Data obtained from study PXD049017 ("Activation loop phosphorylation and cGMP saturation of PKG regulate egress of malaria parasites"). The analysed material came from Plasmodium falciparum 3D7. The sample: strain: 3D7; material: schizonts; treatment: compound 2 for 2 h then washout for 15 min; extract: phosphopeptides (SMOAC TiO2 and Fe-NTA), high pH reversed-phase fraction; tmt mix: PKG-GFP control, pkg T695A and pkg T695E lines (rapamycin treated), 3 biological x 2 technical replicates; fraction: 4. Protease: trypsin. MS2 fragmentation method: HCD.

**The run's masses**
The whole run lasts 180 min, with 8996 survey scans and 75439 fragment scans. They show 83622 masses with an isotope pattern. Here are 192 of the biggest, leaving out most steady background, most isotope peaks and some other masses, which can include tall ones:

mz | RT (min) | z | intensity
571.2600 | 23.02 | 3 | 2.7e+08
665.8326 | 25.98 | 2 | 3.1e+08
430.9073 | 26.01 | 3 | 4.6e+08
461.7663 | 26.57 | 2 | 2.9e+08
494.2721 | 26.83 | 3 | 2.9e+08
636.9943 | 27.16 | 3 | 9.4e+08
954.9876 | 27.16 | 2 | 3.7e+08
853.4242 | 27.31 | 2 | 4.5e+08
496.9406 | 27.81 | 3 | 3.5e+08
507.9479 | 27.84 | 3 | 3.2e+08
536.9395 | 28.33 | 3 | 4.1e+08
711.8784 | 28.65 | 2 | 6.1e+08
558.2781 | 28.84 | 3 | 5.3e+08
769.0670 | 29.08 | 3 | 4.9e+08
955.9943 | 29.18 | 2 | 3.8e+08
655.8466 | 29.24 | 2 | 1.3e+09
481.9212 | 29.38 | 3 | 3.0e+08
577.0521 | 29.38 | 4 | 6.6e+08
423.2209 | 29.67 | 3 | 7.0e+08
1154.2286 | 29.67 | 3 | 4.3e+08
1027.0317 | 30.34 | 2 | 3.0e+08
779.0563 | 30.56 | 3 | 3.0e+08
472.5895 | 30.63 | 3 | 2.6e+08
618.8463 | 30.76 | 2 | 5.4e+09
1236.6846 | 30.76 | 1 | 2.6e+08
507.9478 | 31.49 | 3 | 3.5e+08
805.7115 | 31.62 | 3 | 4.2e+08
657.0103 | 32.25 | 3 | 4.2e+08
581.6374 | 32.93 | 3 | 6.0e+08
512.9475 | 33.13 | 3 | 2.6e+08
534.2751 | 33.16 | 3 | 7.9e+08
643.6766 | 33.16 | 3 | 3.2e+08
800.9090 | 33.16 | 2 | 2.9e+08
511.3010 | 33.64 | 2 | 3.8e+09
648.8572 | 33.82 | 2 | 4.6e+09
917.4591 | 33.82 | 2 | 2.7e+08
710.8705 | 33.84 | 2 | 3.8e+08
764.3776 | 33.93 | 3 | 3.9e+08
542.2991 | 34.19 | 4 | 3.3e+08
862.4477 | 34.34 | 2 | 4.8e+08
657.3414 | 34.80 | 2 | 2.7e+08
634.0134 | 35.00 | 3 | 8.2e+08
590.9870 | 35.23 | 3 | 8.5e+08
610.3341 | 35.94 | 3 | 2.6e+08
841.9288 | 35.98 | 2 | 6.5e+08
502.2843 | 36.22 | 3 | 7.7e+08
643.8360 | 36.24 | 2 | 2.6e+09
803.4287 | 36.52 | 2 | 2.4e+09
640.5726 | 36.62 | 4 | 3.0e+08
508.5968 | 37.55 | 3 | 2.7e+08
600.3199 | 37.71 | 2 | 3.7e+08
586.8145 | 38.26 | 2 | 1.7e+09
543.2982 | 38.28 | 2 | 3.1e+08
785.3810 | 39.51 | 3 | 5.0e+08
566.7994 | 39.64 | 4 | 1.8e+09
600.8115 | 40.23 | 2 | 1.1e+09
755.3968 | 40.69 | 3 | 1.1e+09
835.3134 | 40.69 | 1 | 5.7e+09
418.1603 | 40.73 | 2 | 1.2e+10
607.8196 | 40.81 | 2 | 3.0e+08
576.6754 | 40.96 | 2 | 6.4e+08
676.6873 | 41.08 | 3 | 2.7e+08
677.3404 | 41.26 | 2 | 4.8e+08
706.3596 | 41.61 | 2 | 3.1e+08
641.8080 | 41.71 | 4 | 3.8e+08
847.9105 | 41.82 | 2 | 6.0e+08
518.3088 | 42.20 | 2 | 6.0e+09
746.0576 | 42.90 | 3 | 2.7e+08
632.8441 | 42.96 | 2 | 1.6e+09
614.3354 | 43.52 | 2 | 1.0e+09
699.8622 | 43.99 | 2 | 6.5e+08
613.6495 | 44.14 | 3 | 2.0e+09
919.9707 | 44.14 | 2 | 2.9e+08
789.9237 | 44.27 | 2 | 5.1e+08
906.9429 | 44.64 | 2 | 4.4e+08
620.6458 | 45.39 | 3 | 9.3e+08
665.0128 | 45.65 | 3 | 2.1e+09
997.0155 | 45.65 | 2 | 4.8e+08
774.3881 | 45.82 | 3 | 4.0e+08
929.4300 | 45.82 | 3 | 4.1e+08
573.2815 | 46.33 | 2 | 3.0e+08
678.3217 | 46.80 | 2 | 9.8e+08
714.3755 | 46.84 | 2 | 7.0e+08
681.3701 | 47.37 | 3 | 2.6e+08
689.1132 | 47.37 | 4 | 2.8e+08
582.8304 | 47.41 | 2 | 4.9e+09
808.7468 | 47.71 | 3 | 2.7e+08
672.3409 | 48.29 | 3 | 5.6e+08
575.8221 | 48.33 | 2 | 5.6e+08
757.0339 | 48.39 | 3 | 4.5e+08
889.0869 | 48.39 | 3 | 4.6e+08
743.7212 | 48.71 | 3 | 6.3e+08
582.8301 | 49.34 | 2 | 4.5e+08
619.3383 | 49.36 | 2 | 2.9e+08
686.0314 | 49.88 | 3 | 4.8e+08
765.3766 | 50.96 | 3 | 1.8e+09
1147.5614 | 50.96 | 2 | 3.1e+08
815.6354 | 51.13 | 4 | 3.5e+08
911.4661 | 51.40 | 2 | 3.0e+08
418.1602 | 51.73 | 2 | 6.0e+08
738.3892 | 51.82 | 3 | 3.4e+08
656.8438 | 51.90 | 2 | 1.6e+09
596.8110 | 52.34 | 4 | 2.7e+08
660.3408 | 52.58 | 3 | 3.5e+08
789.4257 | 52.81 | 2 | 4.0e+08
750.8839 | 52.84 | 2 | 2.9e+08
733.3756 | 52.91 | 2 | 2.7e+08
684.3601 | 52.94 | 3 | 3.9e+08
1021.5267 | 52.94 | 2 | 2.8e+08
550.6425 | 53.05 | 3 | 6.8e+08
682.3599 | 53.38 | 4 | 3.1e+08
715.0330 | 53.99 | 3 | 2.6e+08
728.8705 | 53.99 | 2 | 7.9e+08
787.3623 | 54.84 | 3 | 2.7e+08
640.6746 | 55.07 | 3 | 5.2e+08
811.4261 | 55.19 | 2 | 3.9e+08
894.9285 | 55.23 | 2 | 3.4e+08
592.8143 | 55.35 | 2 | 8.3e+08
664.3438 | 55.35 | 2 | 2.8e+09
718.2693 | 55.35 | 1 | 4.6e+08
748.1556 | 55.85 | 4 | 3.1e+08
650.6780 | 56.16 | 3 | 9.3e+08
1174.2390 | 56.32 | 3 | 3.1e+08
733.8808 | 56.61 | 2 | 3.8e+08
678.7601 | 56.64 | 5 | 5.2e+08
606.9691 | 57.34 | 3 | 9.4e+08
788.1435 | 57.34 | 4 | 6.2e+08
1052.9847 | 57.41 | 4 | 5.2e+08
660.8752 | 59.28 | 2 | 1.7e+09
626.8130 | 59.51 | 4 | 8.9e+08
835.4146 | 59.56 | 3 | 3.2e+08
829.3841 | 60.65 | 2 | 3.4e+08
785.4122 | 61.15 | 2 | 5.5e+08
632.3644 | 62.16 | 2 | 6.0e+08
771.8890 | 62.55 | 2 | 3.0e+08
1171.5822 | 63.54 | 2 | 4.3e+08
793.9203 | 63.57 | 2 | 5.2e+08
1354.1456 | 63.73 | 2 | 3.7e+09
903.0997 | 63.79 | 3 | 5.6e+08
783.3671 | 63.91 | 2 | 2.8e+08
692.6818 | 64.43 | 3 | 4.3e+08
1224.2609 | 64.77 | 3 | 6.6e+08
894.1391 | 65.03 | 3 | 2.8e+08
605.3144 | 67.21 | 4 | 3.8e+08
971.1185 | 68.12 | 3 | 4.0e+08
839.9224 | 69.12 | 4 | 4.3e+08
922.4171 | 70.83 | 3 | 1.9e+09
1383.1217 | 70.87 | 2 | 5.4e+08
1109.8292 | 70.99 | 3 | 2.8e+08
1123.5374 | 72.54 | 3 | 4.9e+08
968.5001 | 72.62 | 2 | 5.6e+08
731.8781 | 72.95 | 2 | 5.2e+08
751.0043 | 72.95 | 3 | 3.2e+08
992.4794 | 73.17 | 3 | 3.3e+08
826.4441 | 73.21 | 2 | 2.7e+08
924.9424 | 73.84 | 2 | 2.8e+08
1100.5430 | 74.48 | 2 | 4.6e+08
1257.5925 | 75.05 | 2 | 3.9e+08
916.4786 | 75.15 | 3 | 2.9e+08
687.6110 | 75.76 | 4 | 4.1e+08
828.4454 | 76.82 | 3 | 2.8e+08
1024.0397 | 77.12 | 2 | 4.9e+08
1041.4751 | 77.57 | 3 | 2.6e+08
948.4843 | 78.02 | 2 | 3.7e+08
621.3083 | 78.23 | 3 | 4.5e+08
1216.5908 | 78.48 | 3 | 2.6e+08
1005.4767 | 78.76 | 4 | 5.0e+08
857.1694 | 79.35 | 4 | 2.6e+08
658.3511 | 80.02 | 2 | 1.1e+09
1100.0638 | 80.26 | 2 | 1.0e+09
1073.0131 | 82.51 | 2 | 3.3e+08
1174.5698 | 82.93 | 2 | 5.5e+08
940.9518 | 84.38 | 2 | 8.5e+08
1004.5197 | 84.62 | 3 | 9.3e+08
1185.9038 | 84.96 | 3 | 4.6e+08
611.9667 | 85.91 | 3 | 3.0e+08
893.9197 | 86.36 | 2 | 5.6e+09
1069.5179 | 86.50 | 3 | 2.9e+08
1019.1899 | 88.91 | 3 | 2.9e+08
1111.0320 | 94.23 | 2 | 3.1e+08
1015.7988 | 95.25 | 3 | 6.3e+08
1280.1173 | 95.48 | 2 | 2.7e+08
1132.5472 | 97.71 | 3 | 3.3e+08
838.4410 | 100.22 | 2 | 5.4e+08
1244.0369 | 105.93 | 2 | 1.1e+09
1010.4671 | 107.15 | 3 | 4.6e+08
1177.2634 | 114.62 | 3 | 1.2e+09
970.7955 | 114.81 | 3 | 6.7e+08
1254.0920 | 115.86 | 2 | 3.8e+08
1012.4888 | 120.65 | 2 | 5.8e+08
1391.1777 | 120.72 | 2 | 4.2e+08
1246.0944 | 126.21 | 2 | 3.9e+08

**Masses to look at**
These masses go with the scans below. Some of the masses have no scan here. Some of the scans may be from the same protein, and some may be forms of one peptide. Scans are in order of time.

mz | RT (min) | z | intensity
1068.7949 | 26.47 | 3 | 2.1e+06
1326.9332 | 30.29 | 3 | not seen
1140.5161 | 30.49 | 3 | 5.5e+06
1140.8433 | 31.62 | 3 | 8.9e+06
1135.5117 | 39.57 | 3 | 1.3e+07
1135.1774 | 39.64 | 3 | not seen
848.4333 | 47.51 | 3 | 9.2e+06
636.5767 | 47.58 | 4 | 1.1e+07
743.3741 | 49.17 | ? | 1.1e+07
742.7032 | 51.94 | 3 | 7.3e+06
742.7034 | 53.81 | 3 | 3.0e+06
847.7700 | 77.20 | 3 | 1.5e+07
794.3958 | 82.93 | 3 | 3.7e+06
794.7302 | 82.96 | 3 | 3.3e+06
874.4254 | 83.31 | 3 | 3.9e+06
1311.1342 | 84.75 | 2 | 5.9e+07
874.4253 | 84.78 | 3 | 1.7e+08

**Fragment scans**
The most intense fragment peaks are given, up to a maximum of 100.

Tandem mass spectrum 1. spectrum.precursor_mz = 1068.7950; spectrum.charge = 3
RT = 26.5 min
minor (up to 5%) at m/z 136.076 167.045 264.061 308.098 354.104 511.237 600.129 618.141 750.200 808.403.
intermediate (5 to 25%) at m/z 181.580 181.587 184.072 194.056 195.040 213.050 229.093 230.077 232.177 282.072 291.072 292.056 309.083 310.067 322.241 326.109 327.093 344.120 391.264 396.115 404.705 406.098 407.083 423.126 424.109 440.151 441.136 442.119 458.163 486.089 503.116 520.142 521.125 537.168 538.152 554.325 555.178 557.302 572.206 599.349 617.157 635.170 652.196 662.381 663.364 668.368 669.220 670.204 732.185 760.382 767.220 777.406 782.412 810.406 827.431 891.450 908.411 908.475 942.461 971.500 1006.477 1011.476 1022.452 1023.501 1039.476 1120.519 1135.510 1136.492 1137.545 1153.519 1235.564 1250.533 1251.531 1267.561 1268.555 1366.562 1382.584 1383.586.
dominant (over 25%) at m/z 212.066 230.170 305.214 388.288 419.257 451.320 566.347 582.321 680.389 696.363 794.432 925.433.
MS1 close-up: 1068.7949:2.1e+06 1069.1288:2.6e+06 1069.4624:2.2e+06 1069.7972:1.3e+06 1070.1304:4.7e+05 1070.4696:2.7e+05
Best candidate: [+304.2071]-NYNNDNNNDNNDNNNNDNNNDK[+304.2071], probability 99%
Ion assignments: 136.076 -> imm(Y), 229.093 -> internal-NN, 230.077 -> internal-ND, 305.214 -> tag ion, 344.120 -> internal-NND, 391.264 -> a1, 419.257 -> b1, 451.320 -> y1, 458.163 -> internal-NNDN, 554.325 -> a2, 566.347 -> y2, 582.321 -> b2, 662.381 -> y3-H2O, 663.364 -> y3-NH3, 668.368 -> a3, 680.389 -> y3, 696.363 -> b3, 777.406 -> y4-NH3, 782.412 -> a4, 794.432 -> y4, 810.406 -> b4, 891.450 -> y5-NH3, 908.411 -> b5-NH3, 908.475 -> y5, 925.433 -> b5, 1006.477 -> y6-NH3, 1011.476 -> a6, 1022.452 -> b6-NH3, 1023.501 -> y6, 1039.476 -> b6, 1120.519 -> y7-NH3, 1135.510 -> b7-H2O, 1136.492 -> b7-NH3, 1137.545 -> y7, 1153.519 -> b7, 1250.533 -> b8-NH3, 1251.531 -> b8-NH3 isotope, 1267.561 -> b8, 1382.584 -> b9, 1383.586 -> b9 isotope

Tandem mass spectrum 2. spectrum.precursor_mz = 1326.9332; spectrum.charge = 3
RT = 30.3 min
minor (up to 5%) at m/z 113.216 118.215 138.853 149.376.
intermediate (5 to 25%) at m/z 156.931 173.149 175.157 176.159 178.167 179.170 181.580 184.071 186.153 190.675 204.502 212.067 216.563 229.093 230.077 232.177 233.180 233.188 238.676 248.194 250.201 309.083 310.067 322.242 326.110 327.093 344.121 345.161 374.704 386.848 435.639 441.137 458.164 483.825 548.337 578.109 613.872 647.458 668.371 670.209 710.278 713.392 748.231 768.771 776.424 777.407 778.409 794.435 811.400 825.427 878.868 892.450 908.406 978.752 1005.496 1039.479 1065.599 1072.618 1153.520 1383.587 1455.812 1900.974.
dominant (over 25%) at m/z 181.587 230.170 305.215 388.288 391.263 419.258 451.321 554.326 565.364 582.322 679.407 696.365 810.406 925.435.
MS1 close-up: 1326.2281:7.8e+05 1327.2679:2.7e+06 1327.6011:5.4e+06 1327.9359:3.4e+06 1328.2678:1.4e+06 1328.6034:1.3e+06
Compared with scan 1, the neutral mass is about 774.41 Da heavier. The peaks in common include that scan's b1, b2, b3, b4, b5, b6, b7 and y1.
Best candidate: [+304.2071]-NYNNDNNNDNNDNNNNDNNNDK[+304.2071]NNNK[+304.2071], probability 90%
Ion assignments: 305.215 -> tag ion, 344.121 -> internal-NND, 391.263 -> a1, 419.258 -> b1, 451.321 -> y1, 458.164 -> internal-NNDN, 548.337 -> y2-NH3, 554.326 -> a2, 565.364 -> y2, 582.322 -> b2, 668.371 -> a3, 679.407 -> y3, 696.365 -> b3, 776.424 -> y4-NH3, 810.406 -> b4, 908.406 -> b5-NH3, 925.435 -> b5, 1039.479 -> b6, 1153.520 -> b7

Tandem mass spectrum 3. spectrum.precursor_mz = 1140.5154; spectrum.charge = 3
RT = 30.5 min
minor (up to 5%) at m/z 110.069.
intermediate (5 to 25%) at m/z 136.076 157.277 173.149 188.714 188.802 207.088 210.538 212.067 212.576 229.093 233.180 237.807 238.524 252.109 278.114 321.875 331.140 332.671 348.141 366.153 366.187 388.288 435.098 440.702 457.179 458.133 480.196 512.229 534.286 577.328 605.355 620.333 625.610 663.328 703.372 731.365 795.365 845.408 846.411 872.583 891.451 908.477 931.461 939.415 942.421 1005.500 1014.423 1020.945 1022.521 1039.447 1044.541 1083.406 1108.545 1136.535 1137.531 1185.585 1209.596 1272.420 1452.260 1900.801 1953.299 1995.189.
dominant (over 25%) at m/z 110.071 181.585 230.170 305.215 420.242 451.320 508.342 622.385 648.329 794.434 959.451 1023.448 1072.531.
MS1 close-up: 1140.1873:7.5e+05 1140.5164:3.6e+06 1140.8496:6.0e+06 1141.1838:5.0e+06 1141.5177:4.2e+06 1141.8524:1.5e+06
Best candidate: [+304.2071]-DNNM[+15.9949]NNIHNNNNNNYNYNNGDNGK[+304.2071], probability 99%
Ion assignments: 110.071 -> imm(H), 136.076 -> imm(Y), 229.093 -> internal-NN, 252.109 -> internal-HN, 278.114 -> internal-NY, 305.215 -> tag ion, 366.153 -> internal-HNN, 420.242 -> b1, 451.320 -> y1, 457.179 -> internal-NNNN, 480.196 -> internal-HNNN, 508.342 -> y2, 534.286 -> b2, 605.355 -> y3-NH3, 620.333 -> a3, 622.385 -> y3, 648.329 -> b3, 731.365 -> b4-CH4SO, 794.434 -> y5, 795.365 -> b4, 845.408 -> b5-CH4SO, 891.451 -> y6-NH3, 908.477 -> y6, 959.451 -> b6-CH4SO, 1005.500 -> y7-NH3, 1022.521 -> y7, 1023.448 -> b6, 1072.531 -> b7-CH4SO, 1108.545 -> a7, 1136.535 -> b7, 1137.531 -> b7 isotope, 1185.585 -> y8, 1209.596 -> b8-CH4SO

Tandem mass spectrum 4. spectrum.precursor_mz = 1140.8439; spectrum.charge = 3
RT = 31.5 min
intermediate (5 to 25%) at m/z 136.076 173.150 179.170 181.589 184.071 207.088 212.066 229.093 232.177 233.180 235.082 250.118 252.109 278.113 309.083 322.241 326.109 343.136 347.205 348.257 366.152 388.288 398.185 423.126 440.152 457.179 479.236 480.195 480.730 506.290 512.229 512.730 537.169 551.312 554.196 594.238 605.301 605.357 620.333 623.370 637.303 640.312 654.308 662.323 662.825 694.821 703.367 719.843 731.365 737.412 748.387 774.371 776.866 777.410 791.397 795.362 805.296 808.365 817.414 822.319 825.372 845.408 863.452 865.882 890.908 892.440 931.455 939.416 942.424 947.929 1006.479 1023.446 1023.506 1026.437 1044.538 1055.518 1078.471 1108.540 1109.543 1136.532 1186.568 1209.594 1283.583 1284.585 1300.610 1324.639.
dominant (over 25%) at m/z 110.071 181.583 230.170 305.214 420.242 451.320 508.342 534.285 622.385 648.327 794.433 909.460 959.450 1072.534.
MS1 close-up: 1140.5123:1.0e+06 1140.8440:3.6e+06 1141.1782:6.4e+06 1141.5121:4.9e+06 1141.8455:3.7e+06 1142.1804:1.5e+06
Compared with scan 3, the neutral mass is about 0.99 Da heavier. Recurring here: scan 3's b3, b4, b6, b7, y1, y2, y3 and y5. Moved by the same mass: scan 3's y6 to 909.460, y7 to 1023.506, y8 to 1186.568.
Best candidate: [+304.2071]-DNNM[+15.9949]NNIHNNNNNNYNYNN[+0.9840]GDNGK[+304.2071], probability 99%
Ion assignments: 110.071 -> imm(H), 136.076 -> imm(Y), 229.093 -> internal-NN, 250.118 -> internal-NY-CO, 252.109 -> internal-HN, 278.113 -> internal-NY, 305.214 -> tag ion, 343.136 -> internal-NNN, 366.152 -> internal-HNN, 420.242 -> b1, 451.320 -> y1, 457.179 -> internal-NNNN, 479.236 -> internal-NNIH, 480.195 -> internal-HNNN, 506.290 -> a2, 508.342 -> y2, 534.285 -> b2, 605.357 -> y3-NH3, 620.333 -> a3, 622.385 -> y3, 637.303 -> b8²⁺, 648.327 -> b3, 731.365 -> b4-CH4SO, 737.412 -> y4, 777.410 -> y5-NH3, 794.433 -> y5, 795.362 -> b4, 808.365 -> b11²⁺, 845.408 -> b5-CH4SO, 892.440 -> y6-NH3, 909.460 -> y6, 959.450 -> b6-CH4SO, 1006.479 -> y7-NH3, 1023.446 -> b6, 1023.506 -> y7, 1072.534 -> b7-CH4SO, 1108.540 -> a7, 1109.543 -> a7 isotope, 1136.532 -> b7, 1186.568 -> y8, 1209.594 -> b8-CH4SO, 1283.583 -> y9-NH3, 1284.585 -> y9-NH3 isotope, 1300.610 -> y9

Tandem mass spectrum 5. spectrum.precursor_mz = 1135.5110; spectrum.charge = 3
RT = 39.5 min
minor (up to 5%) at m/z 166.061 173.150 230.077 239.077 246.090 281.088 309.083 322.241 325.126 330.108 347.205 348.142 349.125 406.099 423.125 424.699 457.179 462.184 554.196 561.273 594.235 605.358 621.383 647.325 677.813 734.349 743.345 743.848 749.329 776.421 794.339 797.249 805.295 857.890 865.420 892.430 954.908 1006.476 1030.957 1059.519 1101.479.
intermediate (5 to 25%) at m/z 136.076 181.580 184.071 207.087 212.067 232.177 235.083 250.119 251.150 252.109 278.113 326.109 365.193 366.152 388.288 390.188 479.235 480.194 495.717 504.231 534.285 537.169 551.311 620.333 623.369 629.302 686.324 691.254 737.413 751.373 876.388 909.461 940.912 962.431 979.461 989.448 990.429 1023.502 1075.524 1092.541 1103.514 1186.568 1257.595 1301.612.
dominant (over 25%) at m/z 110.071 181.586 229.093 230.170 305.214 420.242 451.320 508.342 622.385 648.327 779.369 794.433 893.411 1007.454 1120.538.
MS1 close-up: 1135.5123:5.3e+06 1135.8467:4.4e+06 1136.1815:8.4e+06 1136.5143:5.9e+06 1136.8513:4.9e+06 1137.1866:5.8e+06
Relative to scan 4, the neutral mass is about 16.00 Da lighter. Recurring here: that scan's y1, y2, y3, y4, y5, y6, y7 and y8. Shifted by that mass, divided by the ion's charge: scan 4's b4 to 779.369, b6 to 1007.454, b7 to 1120.538, b8²⁺ to 629.302.
Best candidate: [+304.2071]-DNNMNNIHNNNNNNYNYNN[+0.9840]GDNGK[+304.2071], probability 99%
Ion assignments: 110.071 -> imm(H), 136.076 -> imm(Y), 229.093 -> internal-NN, 230.077 -> internal-NN[+0.9840], 246.090 -> internal-NM, 250.119 -> internal-NY-CO, 251.150 -> internal-IH, 252.109 -> internal-HN, 278.113 -> internal-NY, 305.214 -> tag ion, 365.193 -> internal-NIH, 366.152 -> internal-HNN, 420.242 -> b1, 451.320 -> y1, 457.179 -> internal-NNNN, 479.235 -> internal-NNIH, 480.194 -> internal-HNNN, 508.342 -> y2, 534.285 -> b2, 605.358 -> y3-NH3, 620.333 -> a3, 622.385 -> y3, 629.302 -> b8²⁺, 648.327 -> b3, 677.813 -> b9-NH3²⁺, 686.324 -> b9²⁺, 737.413 -> y4, 743.345 -> b10²⁺, 743.848 -> b10²⁺ isotope, 751.373 -> a4, 776.421 -> y5-H2O, 779.369 -> b4, 794.433 -> y5, 865.420 -> a5, 876.388 -> b5-NH3, 892.430 -> y6-NH3, 893.411 -> b5, 909.461 -> y6, 962.431 -> b14-H2O²⁺, 979.461 -> a6, 989.448 -> b6-H2O, 990.429 -> b6-NH3, 1006.476 -> y7-NH3, 1007.454 -> b6, 1023.502 -> y7, 1092.541 -> a7, 1101.479 -> b16-NH3²⁺, 1103.514 -> b7-NH3, 1120.538 -> b7, 1186.568 -> y8, 1257.595 -> b8

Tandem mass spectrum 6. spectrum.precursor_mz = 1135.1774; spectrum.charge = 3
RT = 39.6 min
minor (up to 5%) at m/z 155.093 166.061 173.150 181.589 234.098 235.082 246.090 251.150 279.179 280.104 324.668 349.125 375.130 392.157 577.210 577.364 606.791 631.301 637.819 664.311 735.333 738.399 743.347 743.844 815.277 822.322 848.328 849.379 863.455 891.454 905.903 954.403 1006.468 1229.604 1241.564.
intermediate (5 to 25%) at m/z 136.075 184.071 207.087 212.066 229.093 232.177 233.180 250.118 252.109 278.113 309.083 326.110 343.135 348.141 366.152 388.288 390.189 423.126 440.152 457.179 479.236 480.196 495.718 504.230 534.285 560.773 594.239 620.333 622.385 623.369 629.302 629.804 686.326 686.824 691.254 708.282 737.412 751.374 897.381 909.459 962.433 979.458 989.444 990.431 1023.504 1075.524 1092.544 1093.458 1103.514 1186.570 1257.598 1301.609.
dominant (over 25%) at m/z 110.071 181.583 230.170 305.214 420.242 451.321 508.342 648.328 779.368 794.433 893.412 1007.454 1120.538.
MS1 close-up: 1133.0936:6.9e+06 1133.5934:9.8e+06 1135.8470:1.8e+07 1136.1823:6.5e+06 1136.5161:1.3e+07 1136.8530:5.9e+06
Against scan 5, the neutral mass is about 1.00 Da lighter. Recurring here: scan 5's b8²⁺, b9²⁺, b10²⁺, y1, y2, y3, y4 and y5.
Best candidate: [+304.2071]-DNNMNNIHNNNNNNYNYNNGDNGK[+304.2071], probability 90%
Ion assignments: 110.071 -> imm(H), 136.075 -> imm(Y), 229.093 -> internal-NN, 246.090 -> internal-NM, 250.118 -> internal-NY-CO, 251.150 -> internal-IH, 252.109 -> internal-HN, 278.113 -> internal-NY, 305.214 -> tag ion, 343.135 -> internal-NNN, 366.152 -> internal-HNN, 392.157 -> internal-NNY, 420.242 -> b1, 451.321 -> y1, 457.179 -> internal-NNNN, 479.236 -> internal-NNIH, 480.196 -> internal-HNNN, 508.342 -> y2, 534.285 -> b2, 620.333 -> a3, 622.385 -> y3, 629.302 -> b8²⁺, 629.804 -> b8²⁺ isotope, 631.301 -> b3-NH3, 648.328 -> b3, 686.326 -> b9²⁺, 686.824 -> b9²⁺ isotope, 737.412 -> y4, 743.347 -> b10²⁺, 743.844 -> b10²⁺ isotope, 751.374 -> a4, 779.368 -> b4, 794.433 -> y5, 891.454 -> y6-NH3, 893.412 -> b5, 905.903 -> b13-NH3²⁺, 962.433 -> b14-H2O²⁺, 979.458 -> a6, 989.444 -> b6-H2O, 990.431 -> b6-NH3, 1007.454 -> b6, 1092.544 -> a7, 1103.514 -> b7-NH3, 1120.538 -> b7, 1229.604 -> a8, 1257.598 -> b8

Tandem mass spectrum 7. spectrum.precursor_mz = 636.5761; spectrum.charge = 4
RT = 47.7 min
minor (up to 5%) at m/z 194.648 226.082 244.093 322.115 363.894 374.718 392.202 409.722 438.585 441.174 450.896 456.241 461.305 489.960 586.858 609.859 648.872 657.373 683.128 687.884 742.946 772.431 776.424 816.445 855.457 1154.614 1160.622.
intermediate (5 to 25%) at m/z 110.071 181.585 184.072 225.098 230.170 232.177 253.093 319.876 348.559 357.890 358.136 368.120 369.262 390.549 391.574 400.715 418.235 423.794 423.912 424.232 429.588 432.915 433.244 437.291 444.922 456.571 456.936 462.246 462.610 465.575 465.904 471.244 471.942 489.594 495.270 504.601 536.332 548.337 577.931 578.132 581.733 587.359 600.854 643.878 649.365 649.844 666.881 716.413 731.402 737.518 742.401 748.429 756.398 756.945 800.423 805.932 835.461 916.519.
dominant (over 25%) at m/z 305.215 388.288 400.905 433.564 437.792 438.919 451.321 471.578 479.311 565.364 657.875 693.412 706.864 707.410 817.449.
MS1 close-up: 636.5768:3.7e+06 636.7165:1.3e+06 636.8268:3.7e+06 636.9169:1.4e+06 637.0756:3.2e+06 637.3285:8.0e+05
Best candidate: [+304.2071]-K[+304.2071]HT[+79.9663]NENVVSS[+79.9663]NNK[+304.2071], probability 95% / [+304.2071]-K[+304.2071]HT[+79.9663]NENVVS[+79.9663]SNNK[+304.2071], probability 5%
Ion assignments for the first candidate: 110.071 -> imm(H), 226.082 -> internal-NE-H2O, 244.093 -> internal-NE, 305.215 -> tag ion, 358.136 -> internal-NEN, 369.262 -> b1²⁺, 374.718 -> y4-H3PO4²⁺, 390.549 -> b4³⁺, 418.235 -> y5-H3PO4²⁺, 433.564 -> b5³⁺, 437.792 -> b2²⁺, 451.321 -> y1, 471.578 -> b6³⁺, 479.311 -> b3-H3PO4²⁺, 504.601 -> b7³⁺, 536.332 -> b4-H3PO4²⁺, 548.337 -> y2-NH3, 565.364 -> y2, 600.854 -> b5-H3PO4²⁺, 649.844 -> b5²⁺, 657.875 -> b6-H3PO4²⁺, 706.864 -> b6²⁺, 707.410 -> b7-H3PO4²⁺, 737.518 -> b1, 748.429 -> y4-H3PO4, 756.398 -> b7²⁺, 756.945 -> b8-H3PO4²⁺, 805.932 -> b8²⁺, 835.461 -> y5-H3PO4

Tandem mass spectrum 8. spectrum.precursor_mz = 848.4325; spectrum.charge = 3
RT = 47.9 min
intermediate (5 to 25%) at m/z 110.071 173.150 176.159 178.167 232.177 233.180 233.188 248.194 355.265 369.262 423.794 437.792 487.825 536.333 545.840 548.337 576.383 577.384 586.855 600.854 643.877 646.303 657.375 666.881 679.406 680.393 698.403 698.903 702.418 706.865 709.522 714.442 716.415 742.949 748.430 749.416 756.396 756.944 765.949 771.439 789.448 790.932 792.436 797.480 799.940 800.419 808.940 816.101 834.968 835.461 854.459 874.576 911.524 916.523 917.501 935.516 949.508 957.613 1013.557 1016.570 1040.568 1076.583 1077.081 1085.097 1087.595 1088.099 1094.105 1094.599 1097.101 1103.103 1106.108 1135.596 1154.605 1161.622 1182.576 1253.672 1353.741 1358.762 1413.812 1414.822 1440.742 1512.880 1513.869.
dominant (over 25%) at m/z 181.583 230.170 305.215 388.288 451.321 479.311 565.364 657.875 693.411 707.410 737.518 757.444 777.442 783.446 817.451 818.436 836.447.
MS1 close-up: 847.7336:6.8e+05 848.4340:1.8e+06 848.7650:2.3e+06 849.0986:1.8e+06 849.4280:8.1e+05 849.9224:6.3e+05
Same neutral mass as scan 7, at another charge and at about the same time. Shared peaks include scan 7's b1, b1²⁺, b2²⁺, b6²⁺, b7²⁺, y1 and y2.
Best candidate: [+304.2071]-K[+304.2071]HT[+79.9663]NENVVSS[+79.9663]NNK[+304.2071], probability 80% / [+304.2071]-K[+304.2071]HT[+79.9663]NENVVS[+79.9663]SNNK[+304.2071], probability 15%
Ion assignments for the first candidate: 110.071 -> imm(H), 305.215 -> tag ion, 369.262 -> b1²⁺, 437.792 -> b2²⁺, 451.321 -> y1, 479.311 -> b3-H3PO4²⁺, 536.333 -> b4-H3PO4²⁺, 548.337 -> y2-NH3, 565.364 -> y2, 600.854 -> b5-H3PO4²⁺, 657.875 -> b6-H3PO4²⁺, 679.406 -> y3, 706.865 -> b6²⁺, 707.410 -> b7-H3PO4²⁺, 709.522 -> a1, 737.518 -> b1, 748.430 -> y4-H3PO4, 756.396 -> b7²⁺, 756.944 -> b8-H3PO4²⁺, 757.444 -> b8-H3PO4²⁺ isotope, 835.461 -> y5-H3PO4, 874.576 -> b2, 957.613 -> b3-H3PO4, 1413.812 -> b7-H3PO4, 1414.822 -> b7-H3PO4 isotope, 1512.880 -> b8-H3PO4

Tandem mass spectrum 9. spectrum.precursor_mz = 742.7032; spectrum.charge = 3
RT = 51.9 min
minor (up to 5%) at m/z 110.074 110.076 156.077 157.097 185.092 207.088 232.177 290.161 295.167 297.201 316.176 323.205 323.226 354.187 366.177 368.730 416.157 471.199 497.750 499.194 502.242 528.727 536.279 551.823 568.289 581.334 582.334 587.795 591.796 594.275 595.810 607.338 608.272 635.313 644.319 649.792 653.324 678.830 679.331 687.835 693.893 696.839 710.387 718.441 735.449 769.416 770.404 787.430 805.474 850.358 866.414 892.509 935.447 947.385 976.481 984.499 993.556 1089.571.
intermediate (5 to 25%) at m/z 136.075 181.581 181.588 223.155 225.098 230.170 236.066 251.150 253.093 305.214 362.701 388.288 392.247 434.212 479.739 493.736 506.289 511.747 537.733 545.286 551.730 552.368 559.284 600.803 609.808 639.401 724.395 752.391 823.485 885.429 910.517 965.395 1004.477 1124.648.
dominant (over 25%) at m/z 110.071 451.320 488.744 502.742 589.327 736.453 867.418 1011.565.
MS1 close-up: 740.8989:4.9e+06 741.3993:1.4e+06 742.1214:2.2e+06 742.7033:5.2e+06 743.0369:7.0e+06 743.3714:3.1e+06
Best candidate: [+304.2071]-SNT[+79.9663]YDHLTSSPSTK[+304.2071], probability 98%
Ion assignments: 110.071 -> imm(H), 136.075 -> imm(Y), 157.097 -> internal-SP-CO, 185.092 -> internal-SP, 223.155 -> internal-HL-CO, 225.098 -> internal-DH-CO, 251.150 -> internal-HL, 253.093 -> internal-DH, 305.214 -> tag ion, 366.177 -> internal-DHL, 368.730 -> y4²⁺, 392.247 -> b1, 416.157 -> internal-YDH, 451.320 -> y1, 502.742 -> b6-H3PO4²⁺, 506.289 -> b2, 551.730 -> b6²⁺, 552.368 -> y2, 559.284 -> b7-H3PO4²⁺, 589.327 -> b3-H3PO4, 608.272 -> b7²⁺, 609.808 -> b8-H3PO4²⁺, 639.401 -> y3, 649.792 -> b8-H2O²⁺, 653.324 -> b9-H3PO4²⁺, 696.839 -> b10-H3PO4²⁺, 718.441 -> y4-H2O, 736.453 -> y4, 752.391 -> b4-H3PO4, 770.404 -> y11²⁺, 805.474 -> y5-H2O, 823.485 -> y5, 867.418 -> b5-H3PO4, 892.509 -> y6-H2O, 910.517 -> y6, 947.385 -> b5-H2O, 965.395 -> b5, 993.556 -> y7-H2O, 1004.477 -> b6-H3PO4, 1011.565 -> y7, 1124.648 -> y8

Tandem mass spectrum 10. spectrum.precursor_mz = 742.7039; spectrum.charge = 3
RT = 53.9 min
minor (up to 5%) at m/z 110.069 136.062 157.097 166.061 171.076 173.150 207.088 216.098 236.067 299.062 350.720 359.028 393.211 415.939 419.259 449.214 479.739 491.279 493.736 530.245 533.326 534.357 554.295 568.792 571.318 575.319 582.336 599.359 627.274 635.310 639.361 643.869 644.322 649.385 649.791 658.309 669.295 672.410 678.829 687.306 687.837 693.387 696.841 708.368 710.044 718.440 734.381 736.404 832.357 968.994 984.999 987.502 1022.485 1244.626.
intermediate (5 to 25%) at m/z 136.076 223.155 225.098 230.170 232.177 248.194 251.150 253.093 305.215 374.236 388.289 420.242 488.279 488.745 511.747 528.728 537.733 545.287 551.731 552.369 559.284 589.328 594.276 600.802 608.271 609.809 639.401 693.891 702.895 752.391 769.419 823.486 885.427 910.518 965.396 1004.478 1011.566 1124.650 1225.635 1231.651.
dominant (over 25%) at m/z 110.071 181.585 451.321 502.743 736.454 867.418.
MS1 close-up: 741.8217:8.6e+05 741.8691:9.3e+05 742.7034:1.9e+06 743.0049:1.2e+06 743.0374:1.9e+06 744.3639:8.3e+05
Same precursor as scan 9, but 2 min later. A modification may sit on another residue here, which would move the fragments between the two sites. Shared peaks include scan 9's y1, y2, y3, y4, y5, y6, y7 and y8.
Best candidate: [+304.2071]-S[+79.9663]NTYDHLTSSPSTK[+304.2071], probability 99%
Ion assignments: 110.071 -> imm(H), 136.076 -> imm(Y), 216.098 -> internal-NT, 223.155 -> internal-HL-CO, 225.098 -> internal-DH-CO, 251.150 -> internal-HL, 253.093 -> internal-DH, 305.215 -> tag ion, 451.321 -> y1, 488.279 -> b2-H3PO4, 502.743 -> b6-H3PO4²⁺, 534.357 -> y2-H2O, 551.731 -> b6²⁺, 552.369 -> y2, 559.284 -> b7-H3PO4²⁺, 589.328 -> b3-H3PO4, 608.271 -> b7²⁺, 609.809 -> b8-H3PO4²⁺, 639.401 -> y3, 649.791 -> b8-H2O²⁺, 669.295 -> b3-H2O, 687.306 -> b3, 696.841 -> b10-H3PO4²⁺, 710.044 -> parent-H3PO4³⁺, 718.440 -> y4-H2O, 736.454 -> y4, 752.391 -> b4-H3PO4, 823.486 -> y5, 832.357 -> b4-H2O, 867.418 -> b5-H3PO4, 910.518 -> y6, 965.396 -> b5, 1004.478 -> b6-H3PO4, 1011.566 -> y7, 1124.650 -> y8

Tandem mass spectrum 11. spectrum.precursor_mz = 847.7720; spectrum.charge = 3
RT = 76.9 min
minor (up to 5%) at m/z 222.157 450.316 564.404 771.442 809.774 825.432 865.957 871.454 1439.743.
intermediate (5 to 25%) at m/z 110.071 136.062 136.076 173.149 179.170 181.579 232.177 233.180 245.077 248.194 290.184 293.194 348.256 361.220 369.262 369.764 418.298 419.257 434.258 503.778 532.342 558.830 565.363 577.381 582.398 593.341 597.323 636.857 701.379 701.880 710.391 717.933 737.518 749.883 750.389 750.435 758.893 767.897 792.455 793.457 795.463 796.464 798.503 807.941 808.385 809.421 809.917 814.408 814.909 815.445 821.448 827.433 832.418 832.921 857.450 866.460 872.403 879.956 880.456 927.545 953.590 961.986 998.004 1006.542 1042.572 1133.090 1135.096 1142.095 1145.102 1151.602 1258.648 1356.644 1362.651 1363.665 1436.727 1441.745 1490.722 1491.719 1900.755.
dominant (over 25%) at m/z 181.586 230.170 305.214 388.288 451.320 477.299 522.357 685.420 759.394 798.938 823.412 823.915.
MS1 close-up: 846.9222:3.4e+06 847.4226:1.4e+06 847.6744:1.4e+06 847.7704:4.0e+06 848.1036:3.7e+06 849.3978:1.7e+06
Best candidate: [+304.2071]-K[+304.2071]TDYS[+79.9663]SEDEIYAK[+304.2071], probability 99%
Ion assignments: 136.076 -> imm(Y), 305.214 -> tag ion, 369.262 -> b1²⁺, 451.320 -> y1, 477.299 -> b3²⁺, 522.357 -> y2, 558.830 -> b4²⁺, 593.341 -> b5-H3PO4²⁺, 636.857 -> b6-H3PO4²⁺, 685.420 -> y3, 701.379 -> b7-H3PO4²⁺, 701.880 -> b7-H3PO4²⁺ isotope, 737.518 -> b1, 758.893 -> b8-H3PO4²⁺, 759.394 -> b8-H3PO4²⁺ isotope, 798.503 -> y4, 823.412 -> b9-H3PO4²⁺, 823.915 -> b9-H3PO4²⁺ isotope, 872.403 -> b9²⁺, 879.956 -> b10-H3PO4²⁺, 880.456 -> b10-H3PO4²⁺ isotope, 927.545 -> y5, 953.590 -> b3, 1042.572 -> y6, 1258.648 -> y8, 1490.722 -> y10-H3PO4

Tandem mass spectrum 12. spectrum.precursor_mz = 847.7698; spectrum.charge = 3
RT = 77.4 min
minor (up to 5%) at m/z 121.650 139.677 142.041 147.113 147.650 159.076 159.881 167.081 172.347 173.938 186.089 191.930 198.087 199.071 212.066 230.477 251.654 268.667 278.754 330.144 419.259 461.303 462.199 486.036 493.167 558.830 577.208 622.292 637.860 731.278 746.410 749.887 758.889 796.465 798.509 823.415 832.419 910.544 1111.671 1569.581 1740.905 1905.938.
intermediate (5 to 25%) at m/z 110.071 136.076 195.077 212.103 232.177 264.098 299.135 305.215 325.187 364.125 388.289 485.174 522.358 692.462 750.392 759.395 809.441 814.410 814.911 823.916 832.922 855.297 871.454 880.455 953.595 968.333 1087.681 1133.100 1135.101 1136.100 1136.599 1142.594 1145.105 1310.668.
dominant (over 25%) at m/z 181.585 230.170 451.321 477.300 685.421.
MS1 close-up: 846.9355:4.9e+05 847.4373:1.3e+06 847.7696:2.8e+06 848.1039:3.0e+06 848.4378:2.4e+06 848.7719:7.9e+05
Same precursor as scan 11 and at about the same time. A modification may sit on another residue here, which would move the fragments between the two sites. The peaks in common include scan 11's b3, b3²⁺, b4²⁺, y1, y2, y3 and y4.
Best candidate: [+304.2071]-K[+304.2071]TDYSS[+79.9663]EDEIYAK[+304.2071], probability 50% / [+304.2071]-K[+304.2071]TDYS[+79.9663]SEDEIYAK[+304.2071], probability 45%
Ion assignments for the first candidate: 136.076 -> imm(Y), 305.215 -> tag ion, 451.321 -> y1, 477.300 -> b3²⁺, 522.358 -> y2, 558.830 -> b4²⁺, 685.421 -> y3, 758.889 -> b8-H3PO4²⁺, 798.509 -> y4, 823.415 -> b9-H3PO4²⁺, 953.595 -> b3

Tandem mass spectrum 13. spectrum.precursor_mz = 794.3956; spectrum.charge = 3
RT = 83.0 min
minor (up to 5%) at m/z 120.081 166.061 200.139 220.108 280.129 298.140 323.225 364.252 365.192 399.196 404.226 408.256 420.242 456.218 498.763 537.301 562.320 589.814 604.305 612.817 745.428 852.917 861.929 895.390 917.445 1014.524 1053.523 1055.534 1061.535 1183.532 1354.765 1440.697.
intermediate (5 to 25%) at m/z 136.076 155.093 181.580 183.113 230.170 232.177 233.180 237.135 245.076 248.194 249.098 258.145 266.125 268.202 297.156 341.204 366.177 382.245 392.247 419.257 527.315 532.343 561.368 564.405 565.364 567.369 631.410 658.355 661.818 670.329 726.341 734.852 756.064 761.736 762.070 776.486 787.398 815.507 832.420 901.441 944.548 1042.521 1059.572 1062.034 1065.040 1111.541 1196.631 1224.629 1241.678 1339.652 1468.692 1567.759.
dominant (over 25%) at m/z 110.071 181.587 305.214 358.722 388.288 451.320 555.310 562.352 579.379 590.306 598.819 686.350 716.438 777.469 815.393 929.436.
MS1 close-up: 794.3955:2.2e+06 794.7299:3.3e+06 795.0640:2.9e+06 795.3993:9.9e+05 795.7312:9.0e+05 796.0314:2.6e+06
Best candidate: [+304.2071]-SYMENIS[+79.9663]IDEVHQK[+304.2071], probability 99%
Ion assignments: 110.071 -> imm(H), 136.076 -> imm(Y), 237.135 -> internal-VH, 245.076 -> internal-DE, 266.125 -> internal-HQ, 305.214 -> tag ion, 358.722 -> y3²⁺, 364.252 -> a1, 365.192 -> internal-VHQ, 366.177 -> internal-EVH, 392.247 -> b1, 408.256 -> y4²⁺, 451.320 -> y1, 527.315 -> a2, 537.301 -> b2-H2O, 555.310 -> b2, 561.368 -> y2-H2O, 562.352 -> y2-NH3, 579.379 -> y2, 658.355 -> a3, 661.818 -> y8-NH3²⁺, 670.329 -> y8²⁺, 686.350 -> b3, 716.438 -> y3, 761.736 -> parent-H3PO4³⁺, 762.070 -> parent-H3PO4³⁺ isotope, 787.398 -> a4, 815.393 -> b4, 815.507 -> y4, 852.917 -> b12-H3PO4²⁺, 901.441 -> a5, 929.436 -> b5, 944.548 -> y5, 1014.524 -> a6, 1042.521 -> b6, 1059.572 -> y6, 1111.541 -> b7-H3PO4, 1224.629 -> b8-H3PO4, 1241.678 -> y8-H3PO4, 1339.652 -> y8, 1354.765 -> y9-H3PO4, 1468.692 -> b10-H3PO4, 1567.759 -> b11-H3PO4

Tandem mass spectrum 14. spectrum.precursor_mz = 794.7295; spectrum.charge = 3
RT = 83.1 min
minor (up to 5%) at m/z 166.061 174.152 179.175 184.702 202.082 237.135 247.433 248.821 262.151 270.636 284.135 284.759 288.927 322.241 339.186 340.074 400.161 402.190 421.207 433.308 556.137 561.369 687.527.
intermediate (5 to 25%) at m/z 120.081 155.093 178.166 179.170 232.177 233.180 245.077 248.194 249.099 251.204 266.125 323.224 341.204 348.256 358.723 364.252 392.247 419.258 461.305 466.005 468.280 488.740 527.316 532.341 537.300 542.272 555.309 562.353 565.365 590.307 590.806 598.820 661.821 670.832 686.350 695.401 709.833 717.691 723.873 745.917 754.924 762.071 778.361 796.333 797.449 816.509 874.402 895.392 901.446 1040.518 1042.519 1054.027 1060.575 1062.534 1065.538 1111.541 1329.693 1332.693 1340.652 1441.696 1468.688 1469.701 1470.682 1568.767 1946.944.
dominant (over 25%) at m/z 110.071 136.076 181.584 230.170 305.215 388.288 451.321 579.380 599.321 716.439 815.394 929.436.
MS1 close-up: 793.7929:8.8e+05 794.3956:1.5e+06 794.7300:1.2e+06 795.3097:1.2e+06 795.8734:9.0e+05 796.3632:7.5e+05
Best candidate: [+304.2071]-SYMENIS[+79.9663]IDEVHQK[+304.2071] via the M+1 peak, probability 99%
Ion assignments: 110.071 -> imm(H), 136.076 -> imm(Y), 305.215 -> tag ion, 358.723 -> y3²⁺, 364.252 -> a1, 392.247 -> b1, 433.308 -> y1-H2O, 451.321 -> y1, 527.316 -> a2, 537.300 -> b2-H2O, 555.309 -> b2, 561.369 -> y2-H2O, 562.353 -> y2-NH3, 579.380 -> y2, 661.821 -> y8-NH3²⁺, 686.350 -> b3, 716.439 -> y3, 815.394 -> b4, 901.446 -> a5, 929.436 -> b5, 1042.519 -> b6, 1111.541 -> b7-H3PO4, 1468.688 -> b10-H3PO4, 1469.701 -> b10-H3PO4 isotope

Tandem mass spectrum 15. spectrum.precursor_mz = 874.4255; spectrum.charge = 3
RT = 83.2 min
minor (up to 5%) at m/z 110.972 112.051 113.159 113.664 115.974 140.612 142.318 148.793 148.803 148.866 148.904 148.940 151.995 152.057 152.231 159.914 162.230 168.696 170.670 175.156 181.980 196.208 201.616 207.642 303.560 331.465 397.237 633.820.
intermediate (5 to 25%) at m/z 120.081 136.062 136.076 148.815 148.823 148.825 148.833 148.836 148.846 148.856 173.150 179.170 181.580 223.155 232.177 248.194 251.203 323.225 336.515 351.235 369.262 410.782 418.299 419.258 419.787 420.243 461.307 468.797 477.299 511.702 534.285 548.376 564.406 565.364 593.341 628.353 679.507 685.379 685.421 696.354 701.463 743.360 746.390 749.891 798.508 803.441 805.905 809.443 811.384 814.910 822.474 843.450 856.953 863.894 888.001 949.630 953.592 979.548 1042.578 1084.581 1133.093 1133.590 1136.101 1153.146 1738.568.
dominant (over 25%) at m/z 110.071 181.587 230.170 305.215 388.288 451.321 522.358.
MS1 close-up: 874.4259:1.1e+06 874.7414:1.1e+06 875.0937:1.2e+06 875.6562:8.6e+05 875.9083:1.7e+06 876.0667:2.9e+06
Relative to scan 11, this peptide measures about 79.96 Da heavier. Shared peaks include that scan's b1²⁺, b3, b3²⁺, y1, y2, y3, y4 and y6.
Best candidate: [+304.2071]-K[+304.2071]TDYS[+79.9663]S[+79.9663]EDEIYAK[+304.2071], probability 85% / [+304.2071]-K[+304.2071]TDY[+79.9663]S[+79.9663]SEDEIYAK[+304.2071], probability 10% / [+304.2071]-K[+304.2071]TDY[+79.9663]SS[+79.9663]EDEIYAK[+304.2071], probability 5%
Ion assignments for the first candidate: 136.076 -> imm(Y), 305.215 -> tag ion, 369.262 -> b1²⁺, 410.782 -> b2-H2O²⁺, 419.787 -> b2²⁺, 451.321 -> y1, 477.299 -> b3²⁺, 522.358 -> y2, 593.341 -> b5-H3PO4²⁺, 633.820 -> b5-NH3²⁺, 685.421 -> y3, 798.508 -> y4, 953.592 -> b3, 1042.578 -> y6

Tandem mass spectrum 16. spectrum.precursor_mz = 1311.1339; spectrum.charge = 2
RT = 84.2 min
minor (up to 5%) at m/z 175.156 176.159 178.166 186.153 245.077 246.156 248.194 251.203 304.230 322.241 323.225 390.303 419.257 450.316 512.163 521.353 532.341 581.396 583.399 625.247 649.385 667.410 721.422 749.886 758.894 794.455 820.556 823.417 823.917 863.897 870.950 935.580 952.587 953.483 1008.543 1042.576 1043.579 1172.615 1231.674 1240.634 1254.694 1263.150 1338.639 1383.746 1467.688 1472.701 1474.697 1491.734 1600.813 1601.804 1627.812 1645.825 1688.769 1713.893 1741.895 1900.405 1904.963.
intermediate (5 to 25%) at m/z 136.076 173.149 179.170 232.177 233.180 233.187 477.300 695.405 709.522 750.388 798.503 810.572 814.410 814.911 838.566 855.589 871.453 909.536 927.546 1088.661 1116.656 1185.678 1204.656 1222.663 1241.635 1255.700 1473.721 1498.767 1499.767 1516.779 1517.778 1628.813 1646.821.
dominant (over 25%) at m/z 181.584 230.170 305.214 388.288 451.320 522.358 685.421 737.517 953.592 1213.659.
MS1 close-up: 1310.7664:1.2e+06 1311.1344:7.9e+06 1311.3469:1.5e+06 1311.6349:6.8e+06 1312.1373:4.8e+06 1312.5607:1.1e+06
The same neutral mass as scan 15, at another charge. The peaks in common include scan 15's b3, y1, y2, y3, y4 and y6.
Best candidate: [+304.2071]-K[+304.2071]TDYS[+79.9663]S[+79.9663]EDEIYAK[+304.2071], probability 99%
Ion assignments: 136.076 -> imm(Y), 245.077 -> internal-ED, 305.214 -> tag ion, 451.320 -> y1, 522.358 -> y2, 667.410 -> y3-H2O, 685.421 -> y3, 709.522 -> a1, 737.517 -> b1, 798.503 -> y4, 810.572 -> a2, 820.556 -> b2-H2O, 838.566 -> b2, 909.536 -> y5-H2O, 927.546 -> y5, 935.580 -> b3-H2O, 953.592 -> b3, 1042.576 -> y6, 1043.579 -> y6 isotope, 1088.661 -> a4, 1116.656 -> b4, 1185.678 -> b5-H3PO4, 1240.634 -> y8-H3PO4

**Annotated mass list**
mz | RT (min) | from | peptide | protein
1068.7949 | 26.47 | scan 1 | [+304.2071]-NYNNDNNNDNNDNNNNDNNNDK[+304.2071] | Uncharacterized protein (A0A143ZVW7)
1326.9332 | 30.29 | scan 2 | [+304.2071]-NYNNDNNNDNNDNNNNDNNNDK[+304.2071]NNNK[+304.2071] | Uncharacterized protein (A0A143ZVW7)
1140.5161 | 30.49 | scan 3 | [+304.2071]-DNNM[+15.9949]NNIHNNNNNNYNYNNGDNGK[+304.2071] | Uncharacterized protein (A0A143ZVW7)
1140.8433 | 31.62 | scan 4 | [+304.2071]-DNNM[+15.9949]NNIHNNNNNNYNYNN[+0.9840]GDNGK[+304.2071] | Uncharacterized protein (A0A143ZVW7)
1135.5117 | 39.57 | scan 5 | [+304.2071]-DNNMNNIHNNNNNNYNYNN[+0.9840]GDNGK[+304.2071] | Uncharacterized protein (A0A143ZVW7)
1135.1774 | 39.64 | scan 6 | [+304.2071]-DNNMNNIHNNNNNNYNYNNGDNGK[+304.2071] | Uncharacterized protein (A0A143ZVW7)
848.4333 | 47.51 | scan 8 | [+304.2071]-K[+304.2071]HT[+79.9663]NENVVSS[+79.9663]NNK[+304.2071] (site uncertain) | Uncharacterized protein (A0A143ZVW7)
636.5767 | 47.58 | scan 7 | [+304.2071]-K[+304.2071]HT[+79.9663]NENVVSS[+79.9663]NNK[+304.2071] (site uncertain) | Uncharacterized protein (A0A143ZVW7)
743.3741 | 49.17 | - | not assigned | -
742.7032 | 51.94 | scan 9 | [+304.2071]-SNT[+79.9663]YDHLTSSPSTK[+304.2071] | Uncharacterized protein (A0A143ZVW7)
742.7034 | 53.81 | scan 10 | [+304.2071]-S[+79.9663]NTYDHLTSSPSTK[+304.2071] | Uncharacterized protein (A0A143ZVW7)
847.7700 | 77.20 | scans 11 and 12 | [+304.2071]-K[+304.2071]TDYS[+79.9663]SEDEIYAK[+304.2071] | Uncharacterized protein (A0A143ZVW7)
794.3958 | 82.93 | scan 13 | [+304.2071]-SYMENIS[+79.9663]IDEVHQK[+304.2071] | Uncharacterized protein (A0A143ZVW7)
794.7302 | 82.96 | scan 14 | [+304.2071]-SYMENIS[+79.9663]IDEVHQK[+304.2071] via the M+1 peak | Uncharacterized protein (A0A143ZVW7)
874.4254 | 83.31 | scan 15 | [+304.2071]-K[+304.2071]TDYS[+79.9663]S[+79.9663]EDEIYAK[+304.2071] (site uncertain) | Uncharacterized protein (A0A143ZVW7)
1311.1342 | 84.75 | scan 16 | [+304.2071]-K[+304.2071]TDYS[+79.9663]S[+79.9663]EDEIYAK[+304.2071] | Uncharacterized protein (A0A143ZVW7)
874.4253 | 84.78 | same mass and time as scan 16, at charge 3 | [+304.2071]-K[+304.2071]TDYS[+79.9663]S[+79.9663]EDEIYAK[+304.2071] | Uncharacterized protein (A0A143ZVW7)

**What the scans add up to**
- Scans 1, 2, 3, 4, 5, 6, 7, 8, 9, 10, 11, 12, 13, 14, 15 and 16: 7 peptides of Uncharacterized protein (PF3D7_0704300, A0A143ZVW7). These scans cover residues 208-220, 825-864, 925-938, 1039-1062 and 1093-1105 of its 1852 residues.